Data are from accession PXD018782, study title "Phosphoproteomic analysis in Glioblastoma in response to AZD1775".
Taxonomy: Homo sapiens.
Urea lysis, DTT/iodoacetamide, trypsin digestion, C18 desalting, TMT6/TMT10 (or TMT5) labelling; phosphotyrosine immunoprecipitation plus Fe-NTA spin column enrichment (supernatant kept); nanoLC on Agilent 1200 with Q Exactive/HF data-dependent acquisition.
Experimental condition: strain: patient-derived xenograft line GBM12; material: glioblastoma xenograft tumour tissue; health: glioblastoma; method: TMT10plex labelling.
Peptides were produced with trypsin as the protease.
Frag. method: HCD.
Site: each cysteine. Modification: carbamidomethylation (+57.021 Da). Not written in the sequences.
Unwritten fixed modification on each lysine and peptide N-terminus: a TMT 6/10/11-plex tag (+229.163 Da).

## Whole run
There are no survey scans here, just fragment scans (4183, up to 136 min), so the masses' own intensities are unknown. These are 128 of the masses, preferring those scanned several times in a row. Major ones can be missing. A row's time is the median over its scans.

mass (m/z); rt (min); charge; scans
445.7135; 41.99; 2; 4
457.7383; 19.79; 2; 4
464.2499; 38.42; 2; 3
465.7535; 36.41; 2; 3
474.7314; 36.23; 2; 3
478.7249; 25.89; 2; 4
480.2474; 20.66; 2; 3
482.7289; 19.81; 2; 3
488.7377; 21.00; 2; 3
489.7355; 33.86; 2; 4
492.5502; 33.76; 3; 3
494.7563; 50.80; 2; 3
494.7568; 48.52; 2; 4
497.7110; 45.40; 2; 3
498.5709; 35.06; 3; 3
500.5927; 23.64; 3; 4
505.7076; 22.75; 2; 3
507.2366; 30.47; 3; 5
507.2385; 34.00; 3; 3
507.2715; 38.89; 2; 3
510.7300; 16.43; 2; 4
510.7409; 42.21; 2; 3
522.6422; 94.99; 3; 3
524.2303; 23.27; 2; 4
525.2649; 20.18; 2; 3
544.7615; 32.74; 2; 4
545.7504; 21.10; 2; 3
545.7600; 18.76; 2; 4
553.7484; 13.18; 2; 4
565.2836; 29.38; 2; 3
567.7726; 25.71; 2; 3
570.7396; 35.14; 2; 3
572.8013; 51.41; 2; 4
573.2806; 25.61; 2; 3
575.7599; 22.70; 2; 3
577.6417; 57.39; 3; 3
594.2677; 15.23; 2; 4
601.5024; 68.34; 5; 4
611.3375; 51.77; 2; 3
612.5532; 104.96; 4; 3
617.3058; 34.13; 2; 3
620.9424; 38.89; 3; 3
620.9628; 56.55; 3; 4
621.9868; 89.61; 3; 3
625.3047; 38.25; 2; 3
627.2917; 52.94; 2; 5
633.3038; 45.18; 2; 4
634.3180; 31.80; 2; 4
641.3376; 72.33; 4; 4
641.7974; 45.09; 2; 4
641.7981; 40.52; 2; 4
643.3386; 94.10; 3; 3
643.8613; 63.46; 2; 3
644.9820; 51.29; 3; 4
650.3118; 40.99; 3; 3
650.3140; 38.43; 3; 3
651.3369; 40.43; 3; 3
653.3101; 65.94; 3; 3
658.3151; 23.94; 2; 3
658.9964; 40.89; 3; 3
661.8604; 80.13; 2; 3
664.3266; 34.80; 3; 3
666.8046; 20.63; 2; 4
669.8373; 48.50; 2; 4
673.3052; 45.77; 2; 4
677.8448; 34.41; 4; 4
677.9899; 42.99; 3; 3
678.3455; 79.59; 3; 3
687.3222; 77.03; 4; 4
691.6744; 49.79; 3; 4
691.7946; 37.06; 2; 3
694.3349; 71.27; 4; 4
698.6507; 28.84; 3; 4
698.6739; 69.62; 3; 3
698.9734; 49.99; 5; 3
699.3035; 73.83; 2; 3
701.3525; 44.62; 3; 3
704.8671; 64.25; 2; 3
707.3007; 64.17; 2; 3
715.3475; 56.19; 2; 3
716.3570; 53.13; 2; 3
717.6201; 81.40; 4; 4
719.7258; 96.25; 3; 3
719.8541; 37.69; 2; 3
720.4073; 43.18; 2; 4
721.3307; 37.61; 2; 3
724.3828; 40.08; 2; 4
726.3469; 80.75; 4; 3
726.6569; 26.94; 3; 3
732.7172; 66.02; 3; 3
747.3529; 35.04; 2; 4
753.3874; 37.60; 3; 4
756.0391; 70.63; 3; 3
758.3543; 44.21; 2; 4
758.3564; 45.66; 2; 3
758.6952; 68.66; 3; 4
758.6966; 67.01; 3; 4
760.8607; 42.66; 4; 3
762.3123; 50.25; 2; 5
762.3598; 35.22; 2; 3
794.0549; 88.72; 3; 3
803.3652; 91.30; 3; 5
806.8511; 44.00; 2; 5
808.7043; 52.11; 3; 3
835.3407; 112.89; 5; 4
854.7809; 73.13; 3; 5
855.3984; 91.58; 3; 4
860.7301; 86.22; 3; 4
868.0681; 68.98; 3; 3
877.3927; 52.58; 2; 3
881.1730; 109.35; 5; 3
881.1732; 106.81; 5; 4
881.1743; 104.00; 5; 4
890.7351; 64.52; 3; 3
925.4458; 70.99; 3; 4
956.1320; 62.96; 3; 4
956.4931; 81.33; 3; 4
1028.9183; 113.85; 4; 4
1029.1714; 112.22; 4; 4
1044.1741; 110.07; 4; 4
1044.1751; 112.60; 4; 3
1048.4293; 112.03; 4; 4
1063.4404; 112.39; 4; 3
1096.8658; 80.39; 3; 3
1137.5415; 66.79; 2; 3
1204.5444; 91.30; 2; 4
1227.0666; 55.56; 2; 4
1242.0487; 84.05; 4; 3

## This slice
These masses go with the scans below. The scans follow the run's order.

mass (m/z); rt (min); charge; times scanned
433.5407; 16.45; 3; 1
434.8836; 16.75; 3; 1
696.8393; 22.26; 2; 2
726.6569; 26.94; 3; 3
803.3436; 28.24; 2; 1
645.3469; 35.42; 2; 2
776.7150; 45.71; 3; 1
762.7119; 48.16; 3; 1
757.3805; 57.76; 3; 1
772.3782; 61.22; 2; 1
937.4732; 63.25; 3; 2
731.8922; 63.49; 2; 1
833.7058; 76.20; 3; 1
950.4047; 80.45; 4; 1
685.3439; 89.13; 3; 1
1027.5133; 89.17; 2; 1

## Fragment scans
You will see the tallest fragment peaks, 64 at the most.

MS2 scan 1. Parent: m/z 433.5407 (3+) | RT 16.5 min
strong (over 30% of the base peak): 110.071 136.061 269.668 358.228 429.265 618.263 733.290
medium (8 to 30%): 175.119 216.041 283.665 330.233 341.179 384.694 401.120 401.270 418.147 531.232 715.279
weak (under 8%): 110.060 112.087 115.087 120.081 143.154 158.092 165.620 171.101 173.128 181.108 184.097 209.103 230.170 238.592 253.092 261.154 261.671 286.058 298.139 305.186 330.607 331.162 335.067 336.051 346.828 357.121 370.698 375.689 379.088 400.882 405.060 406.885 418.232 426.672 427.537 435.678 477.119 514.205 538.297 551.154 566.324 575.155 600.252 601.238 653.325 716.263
Putative IDs:
1. QAHDSLY[Phospho]R (almost certain)
Interpreted peaks:
* 110.071 = immonium H
* 112.087 = immonium R-17
* 158.092 = y1-17
* 175.119 = y1
* 181.108 = internal AH-28
* 209.103 = internal AH
* 216.041 = immonium Y(ph)
* 230.170 = tag ion
* 253.092 = internal HD
* 283.665 = b3(2+)
* 330.233 = a1
* 341.179 = b4(2+)
* 357.121 = internal LY[Phospho]
* 358.228 = b1
* 375.689 = b5-18(2+)
* 384.694 = b5(2+)
* 400.882 = precursor-98(3+)
* 401.120 = y2-17
* 401.270 = a2
* 418.147 = y2
* 426.672 = y6-18(2+)
* 427.537 = precursor-18(3+)
* 429.265 = b2
* 435.678 = y6(2+)
* 514.205 = y3-17
* 531.232 = y3
* 566.324 = b3
* 600.252 = y4-18
* 601.238 = y4-17
* 618.263 = y4
* 715.279 = y5-18
* 716.263 = y5-17
* 733.290 = y5

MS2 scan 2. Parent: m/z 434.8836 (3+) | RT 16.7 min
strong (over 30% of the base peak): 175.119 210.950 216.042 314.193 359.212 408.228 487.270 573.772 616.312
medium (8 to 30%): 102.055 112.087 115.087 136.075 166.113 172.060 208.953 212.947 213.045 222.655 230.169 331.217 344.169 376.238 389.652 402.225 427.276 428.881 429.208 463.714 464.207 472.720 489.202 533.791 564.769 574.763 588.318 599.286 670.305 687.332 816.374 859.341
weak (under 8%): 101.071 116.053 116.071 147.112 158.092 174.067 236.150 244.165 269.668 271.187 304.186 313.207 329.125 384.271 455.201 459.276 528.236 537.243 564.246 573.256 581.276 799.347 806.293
Putative IDs:
1. EQEY[Phospho]IRR (almost certain)
Interpreted peaks:
* 101.071 = immonium Q
* 102.055 = immonium E
* 112.087 = immonium R-17
* 136.075 = immonium Y
* 158.092 = y1-17
* 166.113 = y2(2+)
* 175.119 = y1
* 216.042 = immonium Y(ph)
* 222.655 = y3(2+)
* 230.169 = tag ion
* 313.207 = y2-18
* 314.193 = y2-17
* 331.217 = y2
* 344.169 = y4(2+)
* 359.212 = b1
* 402.225 = precursor-98(3+)
* 427.276 = y3-17
* 428.881 = precursor-18(3+)
* 429.208 = precursor-17(3+)
* 459.276 = a2
* 463.714 = y6-18(2+)
* 464.207 = y6-17(2+)
* 472.720 = y6(2+)
* 487.270 = b2
* 564.769 = b6(2+)
* 588.318 = a3
* 599.286 = b3-17
* 616.312 = b3
* 670.305 = y4-17
* 687.332 = y4
* 799.347 = y5-17
* 816.374 = y5
* 859.341 = b4

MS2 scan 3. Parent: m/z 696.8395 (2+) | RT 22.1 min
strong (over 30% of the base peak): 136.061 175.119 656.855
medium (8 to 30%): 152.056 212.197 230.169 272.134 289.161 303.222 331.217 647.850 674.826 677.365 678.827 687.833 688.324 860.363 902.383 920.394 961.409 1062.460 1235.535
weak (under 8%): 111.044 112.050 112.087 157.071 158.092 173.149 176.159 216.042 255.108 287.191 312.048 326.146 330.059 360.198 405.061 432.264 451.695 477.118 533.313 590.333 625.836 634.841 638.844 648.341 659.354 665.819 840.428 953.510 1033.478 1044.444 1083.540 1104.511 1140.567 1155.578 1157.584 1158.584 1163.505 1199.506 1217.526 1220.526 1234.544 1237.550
Putative IDs:
1. TTTGSY[Phospho]IANR (almost certain)
Interpreted peaks:
* 112.087 = immonium R-17
* 158.092 = y1-17
* 175.119 = y1
* 216.042 = immonium Y(ph)
* 230.169 = tag ion
* 272.134 = y2-17
* 289.161 = y2
* 303.222 = a1
* 331.217 = b1
* 360.198 = y3
* 432.264 = b2
* 533.313 = b3
* 590.333 = b4
* 647.850 = precursor-98(2+)
* 659.354 = b5-18
* 677.365 = b5
* 687.833 = precursor-18(2+)
* 688.324 = precursor-17(2+)
* 860.363 = y7
* 902.383 = b6-18
* 920.394 = b6
* 961.409 = y8
* 1033.478 = b7
* 1044.444 = y9-18
* 1062.460 = y9
* 1104.511 = b8

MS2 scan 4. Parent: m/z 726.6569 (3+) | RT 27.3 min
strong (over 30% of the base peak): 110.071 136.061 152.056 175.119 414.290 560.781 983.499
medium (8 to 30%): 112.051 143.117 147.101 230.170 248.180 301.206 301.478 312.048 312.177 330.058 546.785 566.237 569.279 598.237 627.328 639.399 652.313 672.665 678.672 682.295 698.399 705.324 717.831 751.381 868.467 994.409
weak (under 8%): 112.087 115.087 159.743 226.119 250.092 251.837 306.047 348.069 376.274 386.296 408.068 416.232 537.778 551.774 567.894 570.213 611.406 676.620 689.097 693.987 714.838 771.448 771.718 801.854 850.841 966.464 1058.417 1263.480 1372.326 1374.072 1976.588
Putative IDs:
1. ALPQNDDHY[Phospho]VM[Oxidation]QEHR (almost certain)
Interpreted peaks:
* 110.071 = immonium H
* 112.087 = immonium R-17
* 175.119 = y1
* 230.170 = tag ion
* 301.206 = b1
* 312.177 = y2
* 386.296 = a2
* 414.290 = b2
* 551.774 = b8-18(2+)
* 560.781 = b8(2+)
* 566.237 = y8-64(2+)
* 569.279 = y4
* 570.213 = internal PQNDD
* 598.237 = y8(2+)
* 611.406 = a4
* 639.399 = b4
* 652.313 = y5-64
* 682.295 = b9(2+)
* 705.324 = precursor-64(3+)
* 751.381 = y6-64
* 868.467 = b6
* 966.464 = b7-17
* 983.499 = b7
* 994.409 = y7-64
* 1058.417 = y7

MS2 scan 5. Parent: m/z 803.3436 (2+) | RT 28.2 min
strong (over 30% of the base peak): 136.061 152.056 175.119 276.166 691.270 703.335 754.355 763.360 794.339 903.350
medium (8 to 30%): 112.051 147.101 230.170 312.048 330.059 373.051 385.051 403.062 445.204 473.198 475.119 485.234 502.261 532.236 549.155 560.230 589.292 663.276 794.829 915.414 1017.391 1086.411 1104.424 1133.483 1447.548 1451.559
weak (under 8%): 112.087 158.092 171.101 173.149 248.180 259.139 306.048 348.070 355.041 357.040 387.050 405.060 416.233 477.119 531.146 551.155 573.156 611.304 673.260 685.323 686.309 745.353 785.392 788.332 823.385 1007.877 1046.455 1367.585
Putative IDs:
1. Y[Phospho]SMPDNSPETR (almost certain)
Interpreted peaks:
* 112.087 = immonium R-17
* 158.092 = y1-17
* 175.119 = y1
* 230.170 = tag ion
* 259.139 = y2-17
* 276.166 = y2
* 445.204 = a1
* 473.198 = b1
* 485.234 = y4-17
* 502.261 = y4
* 532.236 = a2
* 560.230 = b2
* 589.292 = y5
* 663.276 = a3
* 673.260 = b3-18
* 685.323 = y6-18
* 686.309 = y6-17
* 691.270 = b3
* 703.335 = y6
* 754.355 = precursor-98(2+)
* 794.339 = precursor-18(2+)
* 794.829 = precursor-17(2+)
* 903.350 = b5
* 915.414 = y8
* 1017.391 = b6
* 1046.455 = y9
* 1086.411 = b7-18
* 1104.424 = b7
* 1133.483 = y10

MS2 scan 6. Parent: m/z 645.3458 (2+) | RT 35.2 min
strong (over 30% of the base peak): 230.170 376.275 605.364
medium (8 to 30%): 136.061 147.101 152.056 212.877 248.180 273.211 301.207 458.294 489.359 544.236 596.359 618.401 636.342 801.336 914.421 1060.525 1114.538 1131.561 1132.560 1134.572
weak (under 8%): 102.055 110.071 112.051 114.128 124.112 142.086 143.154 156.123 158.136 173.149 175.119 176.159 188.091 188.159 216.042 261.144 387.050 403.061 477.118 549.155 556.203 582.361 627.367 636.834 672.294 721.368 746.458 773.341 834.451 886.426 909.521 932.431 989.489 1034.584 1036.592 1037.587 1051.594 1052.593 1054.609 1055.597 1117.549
Putative IDs: no reliable match

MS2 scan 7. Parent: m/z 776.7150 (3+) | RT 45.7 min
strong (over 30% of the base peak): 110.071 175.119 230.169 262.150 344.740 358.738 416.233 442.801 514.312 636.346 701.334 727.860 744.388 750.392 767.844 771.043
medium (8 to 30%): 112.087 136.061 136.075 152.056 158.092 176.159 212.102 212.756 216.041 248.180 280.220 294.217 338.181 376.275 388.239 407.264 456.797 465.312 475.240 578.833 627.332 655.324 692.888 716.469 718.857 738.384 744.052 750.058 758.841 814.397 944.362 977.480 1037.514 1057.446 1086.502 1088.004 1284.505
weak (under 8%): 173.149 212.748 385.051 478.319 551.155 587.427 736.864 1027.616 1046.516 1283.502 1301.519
Putative IDs:
1. KEPVDEDLY[Phospho]PEHYR (almost certain)
Interpreted peaks:
* 110.071 = immonium H
* 112.087 = immonium R-17
* 136.075 = immonium Y
* 158.092 = y1-17
* 175.119 = y1
* 216.041 = immonium Y(ph)
* 230.169 = tag ion
* 294.217 = b1(2+)
* 338.181 = y2
* 358.738 = b2(2+)
* 407.264 = b3(2+)
* 456.797 = b4(2+)
* 475.240 = y3
* 514.312 = b5(2+)
* 578.833 = b6(2+)
* 587.427 = b1
* 636.346 = b7(2+)
* 692.888 = b8(2+)
* 701.334 = y5
* 716.469 = b2
* 744.052 = precursor-98(3+)
* 744.388 = precursor-98(3+) M+1
* 771.043 = precursor-17(3+)
* 814.397 = b9(2+)
* 944.362 = y6
* 1027.616 = b5
* 1057.446 = y7
* 1283.502 = y9-18
* 1284.505 = y9-18 M+1
* 1301.519 = y9

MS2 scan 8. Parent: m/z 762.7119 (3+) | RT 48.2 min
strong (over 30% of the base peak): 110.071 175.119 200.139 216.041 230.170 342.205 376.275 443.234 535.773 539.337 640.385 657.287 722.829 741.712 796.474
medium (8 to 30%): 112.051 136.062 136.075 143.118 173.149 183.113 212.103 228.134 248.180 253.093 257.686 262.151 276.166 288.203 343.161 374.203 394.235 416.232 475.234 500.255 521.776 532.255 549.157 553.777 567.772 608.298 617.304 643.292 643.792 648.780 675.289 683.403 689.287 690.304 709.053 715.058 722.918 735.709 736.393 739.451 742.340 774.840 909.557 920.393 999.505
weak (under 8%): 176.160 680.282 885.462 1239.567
Putative IDs:
1. M[Oxidation]RVDSDNAY[Phospho]IGVTYK (almost certain)
Interpreted peaks:
* 136.075 = immonium Y
* 216.041 = immonium Y(ph)
* 230.170 = tag ion
* 374.203 = b4(2+)
* 376.275 = y1
* 475.234 = b6(2+)
* 532.255 = b7(2+)
* 539.337 = y2
* 567.772 = b8(2+)
* 640.385 = y3
* 680.282 = b9-18(2+)
* 683.403 = b4-64
* 689.287 = b9(2+)
* 739.451 = y4
* 796.474 = y5
* 885.462 = b6-64
* 909.557 = y6
* 999.505 = b7-64

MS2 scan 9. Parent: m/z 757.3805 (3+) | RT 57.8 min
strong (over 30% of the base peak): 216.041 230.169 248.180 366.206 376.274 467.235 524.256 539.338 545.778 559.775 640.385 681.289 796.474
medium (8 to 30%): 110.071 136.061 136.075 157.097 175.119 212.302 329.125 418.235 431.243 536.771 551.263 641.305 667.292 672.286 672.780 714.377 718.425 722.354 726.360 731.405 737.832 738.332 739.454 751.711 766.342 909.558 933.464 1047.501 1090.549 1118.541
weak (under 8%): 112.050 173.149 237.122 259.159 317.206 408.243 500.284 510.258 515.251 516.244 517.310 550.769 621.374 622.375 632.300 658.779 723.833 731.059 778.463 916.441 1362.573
Against scan 8, the neutral mass is about 15.99 Da lighter. The peaks in common include scan 8's y1, y2, y3, y4, y5 and y6. Moved by the same mass, divided by the ion's charge: scan 8's b4(2+) to 366.206, b6(2+) to 467.235, b7(2+) to 524.256, b8(2+) to 559.775, b9(2+) to 681.289.
Putative IDs:
1. MRVDSDNAY[Phospho]IGVTYK (almost certain)
Interpreted peaks:
* 136.075 = immonium Y
* 157.097 = internal GV
* 216.041 = immonium Y(ph)
* 230.169 = tag ion
* 259.159 = b2(2+)
* 366.206 = b4(2+)
* 376.274 = y1
* 467.235 = b6(2+)
* 500.284 = b2-17
* 515.251 = b7-18(2+)
* 517.310 = b2
* 524.256 = b7(2+)
* 539.338 = y2
* 550.769 = b8-18(2+)
* 551.263 = b8-17(2+)
* 559.775 = b8(2+)
* 622.375 = y3-18
* 640.385 = y3
* 672.286 = b9-18(2+)
* 672.780 = b9-17(2+)
* 681.289 = b9(2+)
* 714.377 = b4-17
* 731.405 = b4
* 737.832 = b10(2+)
* 738.332 = b10(2+) M+1
* 739.454 = y4
* 751.711 = precursor-17(3+)
* 766.342 = b11(2+)
* 778.463 = y5-18
* 796.474 = y5
* 909.558 = y6
* 916.441 = b6-17
* 933.464 = b6
* 1047.501 = b7
* 1090.549 = a8
* 1118.541 = b8

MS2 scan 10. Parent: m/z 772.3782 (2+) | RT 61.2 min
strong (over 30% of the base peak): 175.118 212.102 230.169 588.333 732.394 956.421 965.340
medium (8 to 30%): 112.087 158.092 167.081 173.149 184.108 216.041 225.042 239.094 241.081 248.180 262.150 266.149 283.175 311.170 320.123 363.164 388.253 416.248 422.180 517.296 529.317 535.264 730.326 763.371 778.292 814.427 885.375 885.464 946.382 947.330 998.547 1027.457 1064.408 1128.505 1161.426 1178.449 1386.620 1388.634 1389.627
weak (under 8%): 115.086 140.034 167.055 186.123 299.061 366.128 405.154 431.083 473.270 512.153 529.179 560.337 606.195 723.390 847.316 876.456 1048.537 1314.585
Putative IDs:
1. WTAPEAIQY[Phospho]R (almost certain)
Interpreted peaks:
* 112.087 = immonium R-17
* 158.092 = y1-17
* 175.118 = y1
* 216.041 = immonium Y(ph)
* 230.169 = tag ion
* 388.253 = a1
* 416.248 = b1
* 517.296 = b2
* 529.179 = y3-17
* 560.337 = a3
* 588.333 = b3
* 723.390 = precursor-98(2+)
* 730.326 = y5
* 763.371 = precursor-18(2+)
* 814.427 = b5
* 885.464 = b6
* 956.421 = y7
* 998.547 = b7
* 1027.457 = y8
* 1128.505 = y9

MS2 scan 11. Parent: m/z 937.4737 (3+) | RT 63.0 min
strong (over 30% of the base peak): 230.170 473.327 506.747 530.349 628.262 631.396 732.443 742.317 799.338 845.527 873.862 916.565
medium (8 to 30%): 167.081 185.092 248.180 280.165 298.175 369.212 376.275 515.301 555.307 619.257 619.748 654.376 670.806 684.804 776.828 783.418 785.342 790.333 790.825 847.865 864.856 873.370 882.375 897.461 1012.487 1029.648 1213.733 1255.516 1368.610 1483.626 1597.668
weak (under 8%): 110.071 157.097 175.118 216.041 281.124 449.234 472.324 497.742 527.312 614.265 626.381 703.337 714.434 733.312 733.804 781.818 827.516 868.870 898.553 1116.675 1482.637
Putative IDs:
1. TSHVENDY[Phospho]IDNPSLALTTGPK (almost certain)
Interpreted peaks:
* 110.071 = immonium H
* 157.097 = internal PS-28
* 167.081 = internal PS-18
* 185.092 = internal PS
* 216.041 = immonium Y(ph)
* 230.170 = tag ion
* 280.165 = internal PSL-18
* 298.175 = internal PSL
* 369.212 = internal PSLA
* 376.275 = y1
* 449.234 = b6(2+)
* 473.327 = y2
* 497.742 = b7-18(2+)
* 506.747 = b7(2+)
* 527.312 = a3
* 530.349 = y3
* 555.307 = b3
* 619.257 = b8-18(2+)
* 619.748 = b8-17(2+)
* 626.381 = a4
* 628.262 = b8(2+)
* 631.396 = y4
* 654.376 = b4
* 684.804 = b9(2+)
* 714.434 = y5-18
* 732.443 = y5
* 733.312 = b10-18(2+)
* 733.804 = b10-17(2+)
* 742.317 = b10(2+)
* 783.418 = b5
* 790.333 = b11-18(2+)
* 790.825 = b11-17(2+)
* 799.338 = b11(2+)
* 827.516 = y6-18
* 845.527 = y6
* 847.865 = b12(2+)
* 882.375 = b13-18(2+)
* 897.461 = b6
* 898.553 = y7-18
* 916.565 = y7
* 1012.487 = b7
* 1029.648 = y8
* 1116.675 = y9
* 1213.733 = y10
* 1255.516 = b8
* 1368.610 = b9
* 1483.626 = b10
* 1597.668 = b11

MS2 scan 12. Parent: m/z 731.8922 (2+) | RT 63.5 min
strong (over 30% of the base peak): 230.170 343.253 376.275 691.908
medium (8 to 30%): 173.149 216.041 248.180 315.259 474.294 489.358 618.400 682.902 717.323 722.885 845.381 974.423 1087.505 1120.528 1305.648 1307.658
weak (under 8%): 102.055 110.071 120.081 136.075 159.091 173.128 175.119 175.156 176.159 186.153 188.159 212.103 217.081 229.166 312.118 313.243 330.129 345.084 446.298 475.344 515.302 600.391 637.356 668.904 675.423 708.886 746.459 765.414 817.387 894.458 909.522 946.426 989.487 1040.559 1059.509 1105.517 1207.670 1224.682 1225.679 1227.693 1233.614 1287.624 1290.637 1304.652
Putative IDs:
1. LMY[Phospho]QELK (almost certain)
Interpreted peaks:
* 102.055 = immonium E
* 136.075 = immonium Y
* 216.041 = immonium Y(ph)
* 230.170 = tag ion
* 315.259 = a1
* 343.253 = b1
* 376.275 = y1
* 446.298 = a2
* 474.294 = b2
* 489.358 = y2
* 600.391 = y3-18
* 618.400 = y3
* 682.902 = precursor-98(2+)
* 717.323 = b3
* 722.885 = precursor-18(2+)
* 746.459 = y4
* 817.387 = a4
* 845.381 = b4
* 946.426 = a5
* 974.423 = b5
* 989.487 = y5
* 1059.509 = a6
* 1087.505 = b6
* 1120.528 = y6

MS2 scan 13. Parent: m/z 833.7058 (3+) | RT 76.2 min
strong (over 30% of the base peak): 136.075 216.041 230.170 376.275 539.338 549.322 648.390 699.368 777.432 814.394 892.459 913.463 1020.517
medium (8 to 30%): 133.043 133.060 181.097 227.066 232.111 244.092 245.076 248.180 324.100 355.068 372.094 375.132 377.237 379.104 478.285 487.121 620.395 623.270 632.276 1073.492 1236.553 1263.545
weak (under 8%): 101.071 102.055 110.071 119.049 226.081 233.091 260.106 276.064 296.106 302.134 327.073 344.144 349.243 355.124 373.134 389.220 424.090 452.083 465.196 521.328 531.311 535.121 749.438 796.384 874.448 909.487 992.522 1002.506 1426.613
Putative IDs:
1. FTAVEDQY[Phospho]YCVDCYK (almost certain)
Interpreted peaks:
* 101.071 = immonium Q
* 102.055 = immonium E
* 133.043 = immonium C(cam)
* 136.075 = immonium Y
* 216.041 = immonium Y(ph)
* 227.066 = internal ED-18
* 230.170 = tag ion
* 232.111 = internal CV-28
* 244.092 = internal DQ
* 245.076 = internal ED
* 260.106 = internal CV
* 276.064 = internal DC
* 296.106 = internal YC-28
* 324.100 = internal YC
* 344.144 = internal VED
* 349.243 = a1
* 355.124 = internal EDQ-18
* 372.094 = internal QY[Phospho]
* 373.134 = internal EDQ
* 375.132 = internal CVD
* 376.275 = y1
* 377.237 = b1
* 478.285 = b2
* 487.121 = internal DQY[Phospho]
* 521.328 = a3
* 531.311 = b3-18
* 539.338 = y2
* 549.322 = b3
* 620.395 = a4
* 648.390 = b4
* 699.368 = y3
* 749.438 = a5
* 777.432 = b5
* 796.384 = y4-18
* 814.394 = y4
* 874.448 = b6-18
* 892.459 = b6
* 913.463 = y5
* 992.522 = a7
* 1002.506 = b7-18
* 1020.517 = b7
* 1073.492 = y6
* 1236.553 = y7
* 1263.545 = b8
* 1426.613 = b9

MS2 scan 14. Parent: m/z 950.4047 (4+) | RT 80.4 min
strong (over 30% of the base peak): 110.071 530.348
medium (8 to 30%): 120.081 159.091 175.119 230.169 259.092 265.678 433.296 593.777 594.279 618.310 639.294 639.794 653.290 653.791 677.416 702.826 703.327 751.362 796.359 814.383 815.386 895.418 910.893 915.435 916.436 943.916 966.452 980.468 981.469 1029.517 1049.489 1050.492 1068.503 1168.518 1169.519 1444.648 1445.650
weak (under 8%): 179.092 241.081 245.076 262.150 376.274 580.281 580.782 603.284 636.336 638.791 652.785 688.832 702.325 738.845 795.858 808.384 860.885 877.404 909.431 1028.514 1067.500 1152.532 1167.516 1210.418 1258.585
Putative IDs:
1. MAGFDGSAWDEEEEEPPDHQYY[Phospho]NDFPGK (about even)
2. MAGFDGSAWDEEEEEPPDHQY[Phospho]YNDFPGK (about even)
The site of the modification is ambiguous.
Interpreted peaks (top candidate):
* 110.071 = immonium H
* 120.081 = immonium F
* 159.091 = immonium W
* 230.169 = tag ion
* 265.678 = y3(2+)
* 376.274 = y1
* 433.296 = y2
* 530.348 = y3
* 636.336 = b4
* 677.416 = y4
* 751.362 = b5
* 808.384 = b6
* 877.404 = b7-18
* 895.418 = b7
* 943.916 = y13(2+)
* 966.452 = b8
* 1152.532 = b9

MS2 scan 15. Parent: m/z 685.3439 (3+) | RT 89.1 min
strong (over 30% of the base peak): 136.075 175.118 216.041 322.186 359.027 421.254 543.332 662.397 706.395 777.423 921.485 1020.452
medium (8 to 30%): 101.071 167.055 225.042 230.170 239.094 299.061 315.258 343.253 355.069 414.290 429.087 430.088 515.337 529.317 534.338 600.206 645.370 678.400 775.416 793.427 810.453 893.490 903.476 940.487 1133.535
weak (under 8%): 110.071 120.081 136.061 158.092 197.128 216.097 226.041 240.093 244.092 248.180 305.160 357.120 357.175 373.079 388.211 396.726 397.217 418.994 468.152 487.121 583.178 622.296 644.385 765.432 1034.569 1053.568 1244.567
Putative IDs:
1. IAEYSQLY[Phospho]DQIVFR (almost certain)
Interpreted peaks:
* 101.071 = immonium Q
* 120.081 = immonium F
* 136.075 = immonium Y
* 158.092 = y1-17
* 175.118 = y1
* 216.041 = immonium Y(ph)
* 216.097 = internal SQ
* 230.170 = tag ion
* 244.092 = internal DQ
* 305.160 = y2-17
* 315.258 = a1
* 322.186 = y2
* 343.253 = b1
* 357.120 = internal LY[Phospho]
* 357.175 = internal DQI
* 414.290 = b2
* 421.254 = y3
* 487.121 = internal Y[Phospho]DQ
* 515.337 = a3
* 534.338 = y4
* 543.332 = b3
* 600.206 = internal QLY[Phospho]D
* 622.296 = y9-18(2+)
* 645.370 = y5-17
* 662.397 = y5
* 678.400 = a4
* 706.395 = b4
* 765.432 = a5
* 775.416 = b5-18
* 777.423 = y6
* 793.427 = b5
* 893.490 = a6
* 903.476 = b6-18
* 921.485 = b6
* 1020.452 = y7
* 1034.569 = b7
* 1133.535 = y8
* 1244.567 = y9-17

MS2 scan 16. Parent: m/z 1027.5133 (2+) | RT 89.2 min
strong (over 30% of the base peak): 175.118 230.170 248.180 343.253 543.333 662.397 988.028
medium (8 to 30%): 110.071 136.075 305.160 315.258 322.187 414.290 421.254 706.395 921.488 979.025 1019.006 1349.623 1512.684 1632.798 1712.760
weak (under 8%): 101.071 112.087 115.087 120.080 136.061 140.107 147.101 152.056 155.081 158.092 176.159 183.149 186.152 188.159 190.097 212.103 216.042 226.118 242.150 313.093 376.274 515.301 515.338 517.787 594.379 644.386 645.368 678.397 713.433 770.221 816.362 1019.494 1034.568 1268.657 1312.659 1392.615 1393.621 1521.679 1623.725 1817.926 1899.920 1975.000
Same neutral mass as scan 15, at another charge and at about the same time. The peaks in common include scan 15's b3, b4, b6, b7, y1, y2, y3 and y5.
Putative IDs:
1. IAEYSQLY[Phospho]DQIVFR (almost certain)
Interpreted peaks:
* 101.071 = immonium Q
* 112.087 = immonium R-17
* 120.080 = immonium F
* 136.075 = immonium Y
* 158.092 = y1-17
* 175.118 = y1
* 216.042 = immonium Y(ph)
* 230.170 = tag ion
* 242.150 = internal QL
* 305.160 = y2-17
* 315.258 = a1
* 322.187 = y2
* 343.253 = b1
* 414.290 = b2
* 421.254 = y3
* 515.338 = a3
* 543.333 = b3
* 645.368 = y5-17
* 662.397 = y5
* 678.397 = a4
* 706.395 = b4
* 921.488 = b6
* 1019.006 = precursor-17(2+)
* 1034.568 = b7
* 1392.615 = b9
* 1393.621 = b9 M+1

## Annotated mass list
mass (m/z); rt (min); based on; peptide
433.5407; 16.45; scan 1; QAHDSLY[Phospho]R
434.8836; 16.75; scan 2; EQEY[Phospho]IRR
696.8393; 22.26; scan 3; TTTGSY[Phospho]IANR
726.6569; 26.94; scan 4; ALPQNDDHY[Phospho]VM[Oxidation]QEHR
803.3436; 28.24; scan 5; Y[Phospho]SMPDNSPETR
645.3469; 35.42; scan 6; unlabelled
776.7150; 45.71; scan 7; KEPVDEDLY[Phospho]PEHYR
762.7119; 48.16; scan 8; M[Oxidation]RVDSDNAY[Phospho]IGVTYK
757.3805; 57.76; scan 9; MRVDSDNAY[Phospho]IGVTYK
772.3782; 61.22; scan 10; WTAPEAIQY[Phospho]R
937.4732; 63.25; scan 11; TSHVENDY[Phospho]IDNPSLALTTGPK
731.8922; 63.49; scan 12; LMY[Phospho]QELK
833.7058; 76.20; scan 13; FTAVEDQY[Phospho]YCVDCYK
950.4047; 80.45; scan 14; MAGFDGSAWDEEEEEPPDHQYY[Phospho]NDFPGK (site uncertain)
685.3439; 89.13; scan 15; IAEYSQLY[Phospho]DQIVFR
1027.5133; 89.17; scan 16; IAEYSQLY[Phospho]DQIVFR